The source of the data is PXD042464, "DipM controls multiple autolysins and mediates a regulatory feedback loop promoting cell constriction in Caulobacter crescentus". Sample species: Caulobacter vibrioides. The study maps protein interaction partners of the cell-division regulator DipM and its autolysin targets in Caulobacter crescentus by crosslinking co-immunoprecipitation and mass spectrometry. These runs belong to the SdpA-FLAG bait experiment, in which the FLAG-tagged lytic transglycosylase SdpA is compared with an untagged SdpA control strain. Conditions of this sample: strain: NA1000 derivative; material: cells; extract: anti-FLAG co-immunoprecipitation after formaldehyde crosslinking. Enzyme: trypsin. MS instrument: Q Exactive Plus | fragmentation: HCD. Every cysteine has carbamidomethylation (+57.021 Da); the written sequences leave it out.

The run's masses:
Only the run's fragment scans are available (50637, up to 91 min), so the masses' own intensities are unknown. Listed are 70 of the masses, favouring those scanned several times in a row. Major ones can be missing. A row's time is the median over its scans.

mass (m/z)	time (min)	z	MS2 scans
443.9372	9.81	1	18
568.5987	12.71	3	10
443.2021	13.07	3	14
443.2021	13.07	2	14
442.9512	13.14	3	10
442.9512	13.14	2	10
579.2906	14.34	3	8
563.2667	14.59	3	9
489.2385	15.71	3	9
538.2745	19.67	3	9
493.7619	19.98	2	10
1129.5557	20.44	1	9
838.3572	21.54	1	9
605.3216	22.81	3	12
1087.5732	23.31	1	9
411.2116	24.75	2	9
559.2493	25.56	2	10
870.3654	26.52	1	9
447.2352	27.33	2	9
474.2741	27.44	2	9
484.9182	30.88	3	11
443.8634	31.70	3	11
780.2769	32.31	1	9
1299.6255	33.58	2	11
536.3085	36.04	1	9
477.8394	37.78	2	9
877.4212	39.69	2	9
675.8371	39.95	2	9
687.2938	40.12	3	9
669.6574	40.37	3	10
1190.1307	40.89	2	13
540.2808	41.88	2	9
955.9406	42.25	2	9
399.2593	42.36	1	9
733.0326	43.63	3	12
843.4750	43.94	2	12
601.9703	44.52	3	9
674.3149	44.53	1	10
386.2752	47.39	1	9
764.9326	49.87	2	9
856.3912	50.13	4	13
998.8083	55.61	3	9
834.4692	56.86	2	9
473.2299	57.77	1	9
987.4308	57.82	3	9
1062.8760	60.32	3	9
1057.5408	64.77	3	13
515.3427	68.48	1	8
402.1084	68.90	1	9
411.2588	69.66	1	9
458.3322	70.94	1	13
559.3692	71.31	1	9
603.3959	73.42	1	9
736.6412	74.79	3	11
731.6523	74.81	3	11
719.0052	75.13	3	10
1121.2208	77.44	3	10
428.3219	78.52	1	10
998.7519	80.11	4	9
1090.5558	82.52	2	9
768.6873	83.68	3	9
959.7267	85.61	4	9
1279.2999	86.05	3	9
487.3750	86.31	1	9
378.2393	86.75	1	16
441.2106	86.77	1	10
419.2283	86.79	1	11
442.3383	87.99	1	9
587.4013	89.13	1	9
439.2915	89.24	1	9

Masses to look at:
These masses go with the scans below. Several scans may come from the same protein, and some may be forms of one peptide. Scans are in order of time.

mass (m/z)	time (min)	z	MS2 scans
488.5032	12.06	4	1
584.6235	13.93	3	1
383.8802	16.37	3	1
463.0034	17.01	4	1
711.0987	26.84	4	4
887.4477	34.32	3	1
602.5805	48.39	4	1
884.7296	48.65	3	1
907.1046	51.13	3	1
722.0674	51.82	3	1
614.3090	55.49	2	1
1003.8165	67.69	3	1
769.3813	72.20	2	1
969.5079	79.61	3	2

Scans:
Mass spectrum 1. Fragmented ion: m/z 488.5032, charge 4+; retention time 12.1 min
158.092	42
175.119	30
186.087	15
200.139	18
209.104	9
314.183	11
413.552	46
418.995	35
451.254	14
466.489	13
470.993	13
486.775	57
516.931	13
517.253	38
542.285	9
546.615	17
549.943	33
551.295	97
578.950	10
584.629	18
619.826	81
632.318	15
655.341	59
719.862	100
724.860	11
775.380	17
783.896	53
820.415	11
Interpreted peaks:
175.119: y1
632.318: y6
451.254: y8(2+)
486.775: y9(2+)
551.295: y10(2+)
619.826: y11(2+)
413.552: y11(3+)
655.341: y12(2+)
719.862: y13(2+)
783.896: y14(2+)
546.615: y15(3+)
584.629: y16(3+)
200.139: b2
314.183: b3
158.092: y1-NH3
517.253: y5-H2O
542.285: y10-H2O(2+)
775.380: y14-NH3(2+)
186.087: int. NA
209.104: int. AH
Match: AKNAQEAHEAIRPTAMGR
Reliability: almost certain
From: DNA topoisomerase 1 (topA, A0A0H3CA12)

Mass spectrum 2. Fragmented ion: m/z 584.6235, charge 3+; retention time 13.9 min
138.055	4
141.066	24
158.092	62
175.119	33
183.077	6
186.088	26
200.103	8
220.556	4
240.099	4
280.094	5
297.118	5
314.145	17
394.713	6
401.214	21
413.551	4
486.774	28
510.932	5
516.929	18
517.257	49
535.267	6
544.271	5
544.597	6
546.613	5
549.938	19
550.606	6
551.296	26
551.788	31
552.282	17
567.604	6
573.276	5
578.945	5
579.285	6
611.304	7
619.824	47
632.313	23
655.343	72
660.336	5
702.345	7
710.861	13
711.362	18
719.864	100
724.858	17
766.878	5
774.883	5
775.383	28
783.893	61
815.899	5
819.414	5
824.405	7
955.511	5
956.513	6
Against scan 1, this peptide measures about 199.14 Da lighter. Recurring here: that scan's y6, y9(2+), y10(2+), y11(2+), y12(2+), y13(2+), y14(2+) and y15(3+).
Interpreted peaks:
175.119: y1
535.267: y5
632.313: y6
394.713: y7(2+)
486.774: y9(2+)
551.296: y10(2+)
619.824: y11(2+)
655.343: y12(2+)
719.864: y13(2+)
783.893: y14(2+)
819.414: y15(2+)
546.613: y15(3+)
186.088: b2
314.145: b3
517.257: y5-H2O
955.511: y9-NH3
710.861: y13-H2O(2+)
774.883: y14-H2O(2+)
775.383: y14-NH3(2+)
297.118: b3-NH3
158.092: a2
578.945: prec-NH3(3+)
200.103: int. AQ
579.285: prec-NH3(3+) M+1
711.362: y13-H2O(2+) M+1
956.513: y9-NH3 M+1
Match: NAQEAHEAIRPTAMGR
Reliability: almost certain
From: DNA topoisomerase 1 (topA, A0A0H3CA12)

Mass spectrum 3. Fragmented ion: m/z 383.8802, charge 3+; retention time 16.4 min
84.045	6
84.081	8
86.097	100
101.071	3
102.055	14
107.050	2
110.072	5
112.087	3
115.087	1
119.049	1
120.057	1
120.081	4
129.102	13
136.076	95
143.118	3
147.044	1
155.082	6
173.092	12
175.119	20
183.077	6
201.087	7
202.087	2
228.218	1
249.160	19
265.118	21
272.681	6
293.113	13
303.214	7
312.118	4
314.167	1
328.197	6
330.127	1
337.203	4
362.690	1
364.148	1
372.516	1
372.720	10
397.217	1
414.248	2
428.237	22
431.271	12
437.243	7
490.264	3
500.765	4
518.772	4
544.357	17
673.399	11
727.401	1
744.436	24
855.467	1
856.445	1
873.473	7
Interpreted peaks:
175.119: y1
303.214: y2
431.271: y3
544.357: y4
272.681: y4(2+)
673.399: y5
337.203: y5(2+)
744.436: y6
372.720: y6(2+)
873.473: y7
437.243: y7(2+)
518.772: y8(2+)
414.248: y3-NH3
328.197: y5-H2O(2+)
855.467: y7-H2O
856.445: y7-NH3
428.237: y7-H2O(2+)
249.160: a2
173.092: int. EA-CO
183.077: int. EA-H2O
201.087: int. EA
265.118: int. YE-CO
293.113: int. YE
312.118: int. EAE-H2O
330.127: int. EAE
364.148: int. YEA
84.045: imm E-H2O
84.081: imm K-NH3
86.097: imm L/I
101.071: imm Q
102.055: imm E
112.087: imm R-NH3
136.076: imm Y
Match: LYEAELQKR
Reliability: almost certain
From: Peptide chain release factor 2 (prfB, B8GWM3)

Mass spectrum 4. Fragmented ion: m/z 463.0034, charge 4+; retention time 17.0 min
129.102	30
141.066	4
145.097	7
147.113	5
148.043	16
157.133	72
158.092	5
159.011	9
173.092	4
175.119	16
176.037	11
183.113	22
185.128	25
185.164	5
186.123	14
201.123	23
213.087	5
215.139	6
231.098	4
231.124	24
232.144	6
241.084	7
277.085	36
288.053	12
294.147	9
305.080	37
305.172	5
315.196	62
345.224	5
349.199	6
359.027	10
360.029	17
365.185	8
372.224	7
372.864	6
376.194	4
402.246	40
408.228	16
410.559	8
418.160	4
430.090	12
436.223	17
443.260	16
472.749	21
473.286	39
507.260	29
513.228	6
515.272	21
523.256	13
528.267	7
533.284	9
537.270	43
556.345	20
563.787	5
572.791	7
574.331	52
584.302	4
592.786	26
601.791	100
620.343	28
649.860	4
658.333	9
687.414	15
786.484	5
Interpreted peaks:
175.119: y1
232.144: y2
345.224: y3
402.246: y4
473.286: y5
574.331: y6
687.414: y7
786.484: y8
649.860: y13(2+)
158.092: y1-NH3
533.284: b5-H2O
523.256: b10-H2O(2+)
572.791: b11-H2O(2+)
201.123: a2
513.228: int. PDDGK
Match: EVGKHPDDGKVITAGLGR
Reliability: almost certain
From: DNA topoisomerase 1 (topA, A0A0H3CA12)

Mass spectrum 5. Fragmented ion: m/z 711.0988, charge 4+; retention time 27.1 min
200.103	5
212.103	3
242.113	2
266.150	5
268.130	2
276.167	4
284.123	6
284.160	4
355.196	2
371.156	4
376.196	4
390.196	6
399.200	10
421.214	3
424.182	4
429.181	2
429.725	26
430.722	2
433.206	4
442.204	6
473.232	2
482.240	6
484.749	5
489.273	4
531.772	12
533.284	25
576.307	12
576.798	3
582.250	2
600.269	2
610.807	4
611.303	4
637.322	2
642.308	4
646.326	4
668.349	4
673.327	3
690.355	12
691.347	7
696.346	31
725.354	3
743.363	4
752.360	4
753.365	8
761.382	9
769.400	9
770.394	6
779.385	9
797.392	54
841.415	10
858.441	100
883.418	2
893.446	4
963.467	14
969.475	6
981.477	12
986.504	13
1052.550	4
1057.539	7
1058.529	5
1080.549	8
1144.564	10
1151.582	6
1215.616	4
Interpreted peaks: no ion series assigned
Match: no confident match

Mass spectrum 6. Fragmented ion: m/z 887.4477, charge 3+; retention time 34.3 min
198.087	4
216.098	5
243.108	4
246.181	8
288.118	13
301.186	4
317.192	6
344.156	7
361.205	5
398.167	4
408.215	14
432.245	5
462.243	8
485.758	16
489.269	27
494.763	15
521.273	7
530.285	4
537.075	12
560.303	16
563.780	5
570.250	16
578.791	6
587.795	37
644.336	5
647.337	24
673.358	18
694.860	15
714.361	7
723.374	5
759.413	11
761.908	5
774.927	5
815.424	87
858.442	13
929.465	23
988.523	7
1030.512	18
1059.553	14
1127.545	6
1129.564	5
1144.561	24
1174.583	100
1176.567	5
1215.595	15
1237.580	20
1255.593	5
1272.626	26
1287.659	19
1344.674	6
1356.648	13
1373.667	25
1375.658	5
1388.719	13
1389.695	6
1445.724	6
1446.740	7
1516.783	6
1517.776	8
Interpreted peaks:
246.181: y2
361.205: y3
432.245: y4
489.269: y5
560.303: y6
647.337: y7
815.424: y9
408.215: y9(2+)
929.465: y10
1030.512: y11
1144.561: y12
1215.595: y13
1272.626: y14
1373.667: y15
462.243: b4
759.413: b7
988.523: b10
494.763: b10(2+)
1059.553: b11
530.285: b11(2+)
1174.583: b12
587.795: b12(2+)
1287.659: b13
644.336: b13(2+)
1388.719: b14
694.860: b14(2+)
1445.724: b15
723.374: b15(2+)
1516.783: b16
1127.545: y12-NH3
563.780: y12-H2O(2+)
1255.593: y14-NH3
1356.648: y15-NH3
485.758: b10-H2O(2+)
521.273: b11-H2O(2+)
578.791: b12-H2O(2+)
714.361: b15-H2O(2+)
198.087: int. NT-H2O
216.098: int. NT
243.108: int. GAN
288.118: int. TAD
344.156: int. TGAN
1517.776: b16 M+1
Match: TGFRPTVGATADITGANTNPASAGADVK
Reliability: almost certain
From: Type I secretion outer membrane protein rsaFb (rsaFb, A0A0H3C7S5)

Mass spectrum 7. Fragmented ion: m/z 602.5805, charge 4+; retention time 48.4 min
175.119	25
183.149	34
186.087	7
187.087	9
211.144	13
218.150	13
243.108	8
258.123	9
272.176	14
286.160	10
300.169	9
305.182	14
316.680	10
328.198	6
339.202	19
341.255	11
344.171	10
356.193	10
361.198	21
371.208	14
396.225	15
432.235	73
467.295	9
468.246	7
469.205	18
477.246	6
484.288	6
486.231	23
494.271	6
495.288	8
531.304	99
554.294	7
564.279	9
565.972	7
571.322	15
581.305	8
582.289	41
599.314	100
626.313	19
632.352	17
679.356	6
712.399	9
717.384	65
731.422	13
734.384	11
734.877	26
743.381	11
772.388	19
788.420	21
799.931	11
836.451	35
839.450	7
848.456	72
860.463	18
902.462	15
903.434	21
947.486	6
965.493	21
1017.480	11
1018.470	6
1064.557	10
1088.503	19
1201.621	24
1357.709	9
Interpreted peaks:
218.150: y2
305.182: y3
468.246: y4
626.313: y6
836.451: y8
965.493: y9
1064.557: y10
1201.621: y11
1357.709: y13
679.356: y13(2+)
799.931: y15(2+)
848.456: y16(2+)
565.972: y16(3+)
486.231: b5
599.314: b6
712.399: b7
361.198: y7-H2O(2+)
947.486: y9-H2O
734.384: y14-H2O(2+)
734.877: y14-NH3(2+)
839.450: y16-H2O(2+)
469.205: b5-NH3
581.305: b6-H2O
582.289: b6-NH3
396.225: b8-H2O(2+)
571.322: a6
183.149: int. IP-CO
186.087: int. AN
211.144: int. IP
243.108: int. GAN
339.202: int. PLQ
356.193: int. GANL
632.352: int. PLQGVH
Match: DKGANLIPLQGVHVEPIGTYSAK
Reliability: almost certain
From: Lipoprotein (CCNA_02747, A0A0H3CD03)

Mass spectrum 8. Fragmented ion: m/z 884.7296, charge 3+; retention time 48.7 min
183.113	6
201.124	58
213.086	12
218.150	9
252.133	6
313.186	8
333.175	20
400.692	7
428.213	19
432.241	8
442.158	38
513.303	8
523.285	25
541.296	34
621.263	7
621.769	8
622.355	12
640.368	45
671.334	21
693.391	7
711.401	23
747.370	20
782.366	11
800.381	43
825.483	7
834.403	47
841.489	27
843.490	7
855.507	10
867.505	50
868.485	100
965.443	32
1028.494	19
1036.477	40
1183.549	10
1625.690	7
Interpreted peaks:
218.150: y2
333.175: y3
432.241: y4
747.370: y6
834.403: y7
965.443: y8
1036.477: y9
1183.549: y10
541.296: b5
800.381: b8
400.692: b8(2+)
1028.494: b10
523.285: b5-H2O
782.366: b8-H2O
201.124: a2
513.303: a5
213.086: int. PD
313.186: int. PSK
428.213: int. PSKD
442.158: int. PDND
Match: DLPSKDGSVEPDNDFAMSWEVDAK
Reliability: highly likely
From: DNA topoisomerase 1 (topA, A0A0H3CA12)

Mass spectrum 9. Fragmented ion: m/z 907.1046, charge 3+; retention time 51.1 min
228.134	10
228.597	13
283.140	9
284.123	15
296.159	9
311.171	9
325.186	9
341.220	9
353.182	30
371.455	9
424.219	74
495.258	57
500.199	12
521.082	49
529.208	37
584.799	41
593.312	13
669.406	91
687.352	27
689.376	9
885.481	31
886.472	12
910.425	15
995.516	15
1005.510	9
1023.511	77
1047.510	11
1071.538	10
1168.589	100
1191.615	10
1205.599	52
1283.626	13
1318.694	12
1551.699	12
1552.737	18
Interpreted peaks:
669.406: y7
885.481: y9
1071.538: y11
1168.589: y12
584.799: y12(2+)
1283.626: y13
593.312: b6
910.425: b9
1023.511: b10
1191.615: b12
1551.699: b16
1005.510: b10-H2O
995.516: a10
228.134: int. GLG
283.140: int. PAGG
284.123: int. PGE
500.199: int. PGETD
529.208: int. PAGGMD
Match: HGLGDISTELPAGGMDPGETDPIAAAAR
Reliability: highly likely
From: Phosphohydrolase, MutT/nudix family protein (CCNA_03765, A0A0H3CE93)

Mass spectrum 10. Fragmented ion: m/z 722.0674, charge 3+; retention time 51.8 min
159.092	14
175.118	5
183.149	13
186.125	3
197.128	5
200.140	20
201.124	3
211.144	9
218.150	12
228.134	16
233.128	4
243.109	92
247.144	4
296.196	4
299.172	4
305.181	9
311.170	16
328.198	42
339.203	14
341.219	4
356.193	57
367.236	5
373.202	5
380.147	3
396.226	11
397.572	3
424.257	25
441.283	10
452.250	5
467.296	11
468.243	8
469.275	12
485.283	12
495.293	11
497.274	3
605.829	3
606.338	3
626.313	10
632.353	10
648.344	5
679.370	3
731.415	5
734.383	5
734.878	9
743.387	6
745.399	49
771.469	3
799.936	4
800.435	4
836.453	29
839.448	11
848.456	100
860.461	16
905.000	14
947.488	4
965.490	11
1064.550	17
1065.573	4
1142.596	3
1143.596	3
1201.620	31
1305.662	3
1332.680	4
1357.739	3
Relative to scan 7, the neutral mass is about 243.11 Da lighter. Recurring here: scan 7's y4, y6, y8, y9, y10, y11, y15(2+) and y16(2+). Shifted by that mass: that scan's b6 to 356.193 (b4 here), b7 to 469.275 (b5 here).
Interpreted peaks:
218.150: y2
305.181: y3
468.243: y4
626.313: y6
836.453: y8
965.490: y9
1064.550: y10
1201.620: y11
743.387: y14(2+)
799.936: y15(2+)
848.456: y16(2+)
905.000: y17(2+)
243.109: b3
356.193: b4
469.275: b5
200.140: y2-H2O
201.124: y2-NH3
947.488: y9-H2O
734.383: y14-H2O(2+)
734.878: y14-NH3(2+)
839.448: y16-H2O(2+)
452.250: b5-NH3
328.198: a4
441.283: a5
183.149: int. IP-CO
211.144: int. IP
228.134: int. NL
299.172: int. ANL
339.203: int. PLQ
341.219: int. NLI
396.226: int. PLQG
495.293: int. PLQGV
632.353: int. PLQGVH
800.435: y15(2+) M+1
Match: GANLIPLQGVHVEPIGTYSAK
Reliability: almost certain
From: Lipoprotein (CCNA_02747, A0A0H3CD03)

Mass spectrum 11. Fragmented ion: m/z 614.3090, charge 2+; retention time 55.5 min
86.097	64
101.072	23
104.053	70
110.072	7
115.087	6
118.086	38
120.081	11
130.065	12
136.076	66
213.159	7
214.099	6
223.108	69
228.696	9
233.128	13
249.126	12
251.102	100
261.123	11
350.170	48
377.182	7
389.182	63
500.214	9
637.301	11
Interpreted peaks:
118.086: y1
249.126: y2
377.182: y3
637.301: y5
251.102: b2
350.170: b3
223.108: a2
213.159: int. VL
233.128: int. PY-CO
261.123: int. PY
389.182: int. QPY
86.097: imm L/I
101.072: imm Q
104.053: imm M
136.076: imm Y
Match: SYVLQPYQMV
Reliability: almost certain
From: Peptide chain release factor 2 (prfB, B8GWM3)

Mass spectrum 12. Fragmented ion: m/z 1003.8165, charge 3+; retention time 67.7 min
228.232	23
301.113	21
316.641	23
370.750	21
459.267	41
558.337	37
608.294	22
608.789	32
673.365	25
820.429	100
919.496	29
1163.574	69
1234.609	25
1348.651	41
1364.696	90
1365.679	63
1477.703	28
Interpreted peaks:
459.267: y4
558.337: y5
673.365: y6
820.429: y7
919.496: y8
1163.574: y10
1348.651: y12
1477.703: y13
1234.609: b11
608.789: b11-H2O(2+)
301.113: int. NAD
Match: FGPFVLHDGTYANLENADEVFDVGLNR
Reliability: highly likely
From: DNA topoisomerase 1 (topA, A0A0H3CA12)

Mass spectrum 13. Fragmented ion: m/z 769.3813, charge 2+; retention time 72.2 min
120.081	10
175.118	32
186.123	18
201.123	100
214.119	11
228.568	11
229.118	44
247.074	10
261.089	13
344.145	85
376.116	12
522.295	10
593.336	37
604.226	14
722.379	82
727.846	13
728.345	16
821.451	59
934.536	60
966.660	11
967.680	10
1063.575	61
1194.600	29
Interpreted peaks:
175.118: y1
522.295: y4
593.336: y5
722.379: y6
821.451: y7
934.536: y8
1063.575: y9
1194.600: y10
229.118: b2
344.145: b3
604.226: b5
201.123: a2
247.074: int. DM
261.089: int. ME
376.116: int. DME
Match: DLDMELVEAYLAR
Reliability: almost certain
From: DNA topoisomerase 1 (topA, A0A0H3CA12)

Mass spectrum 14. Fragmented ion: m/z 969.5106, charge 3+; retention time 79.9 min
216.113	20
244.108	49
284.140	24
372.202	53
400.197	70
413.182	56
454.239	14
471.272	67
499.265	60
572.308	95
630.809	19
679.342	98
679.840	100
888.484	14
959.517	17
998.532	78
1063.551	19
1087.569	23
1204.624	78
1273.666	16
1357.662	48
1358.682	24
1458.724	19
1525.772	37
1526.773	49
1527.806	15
Interpreted peaks:
572.308: y6
888.484: y9
959.517: y10
1087.569: y12
1273.666: y14
998.532: y21(2+)
1204.624: y24(2+)
400.197: b4
499.265: b5
372.202: a4
471.272: a5
413.182: int. PWE
Match: GVGWVPWEPVVQAIDSVGAASTKPPSGSK
Reliability: highly likely
From: Type I secretion outer membrane protein rsaFb (rsaFb, A0A0H3C7S5)

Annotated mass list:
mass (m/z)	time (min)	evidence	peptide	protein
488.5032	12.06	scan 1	AKNAQEAHEAIRPTAMGR	topA
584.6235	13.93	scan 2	NAQEAHEAIRPTAMGR	topA
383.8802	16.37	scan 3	LYEAELQKR	prfB
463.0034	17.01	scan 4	EVGKHPDDGKVITAGLGR	topA
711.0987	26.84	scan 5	unknown	-
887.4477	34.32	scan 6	TGFRPTVGATADITGANTNPASAGADVK	rsaFb
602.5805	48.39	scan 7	DKGANLIPLQGVHVEPIGTYSAK	Lipoprotein (A0A0H3CD03)
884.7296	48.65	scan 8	DLPSKDGSVEPDNDFAMSWEVDAK	topA
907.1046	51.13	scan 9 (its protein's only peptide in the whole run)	HGLGDISTELPAGGMDPGETDPIAAAAR	Phosphohydrolase, MutT/nudix family protein (A0A0H3CE93) (rests on one peptide)
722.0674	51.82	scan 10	GANLIPLQGVHVEPIGTYSAK	Lipoprotein (A0A0H3CD03)
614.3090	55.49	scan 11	SYVLQPYQMV	prfB
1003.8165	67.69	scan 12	FGPFVLHDGTYANLENADEVFDVGLNR	topA
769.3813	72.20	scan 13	DLDMELVEAYLAR	topA
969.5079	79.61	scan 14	GVGWVPWEPVVQAIDSVGAASTKPPSGSK	rsaFb

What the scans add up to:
- Scans 1, 2, 4, 8, 12 and 13: 6 peptides of DNA topoisomerase 1 (topA, A0A0H3CA12). These scans cover residues 34-57, 129-141, 342-359 and 709-753 of its 899 residues.
- Scans 3 and 11: 2 peptides of Peptide chain release factor 2 (prfB, B8GWM3). These scans cover residues 290-298 and 320-329 of its 371 residues.
- Scans 6 and 14: 2 peptides of Type I secretion outer membrane protein rsaFb (rsaFb, A0A0H3C7S5). These scans cover residues 66-93 and 455-483 of its 483 residues.
- Scans 7 and 10: 2 peptides of Lipoprotein (CCNA_02747, A0A0H3CD03). These scans cover residues 99-121 of its 270 residues.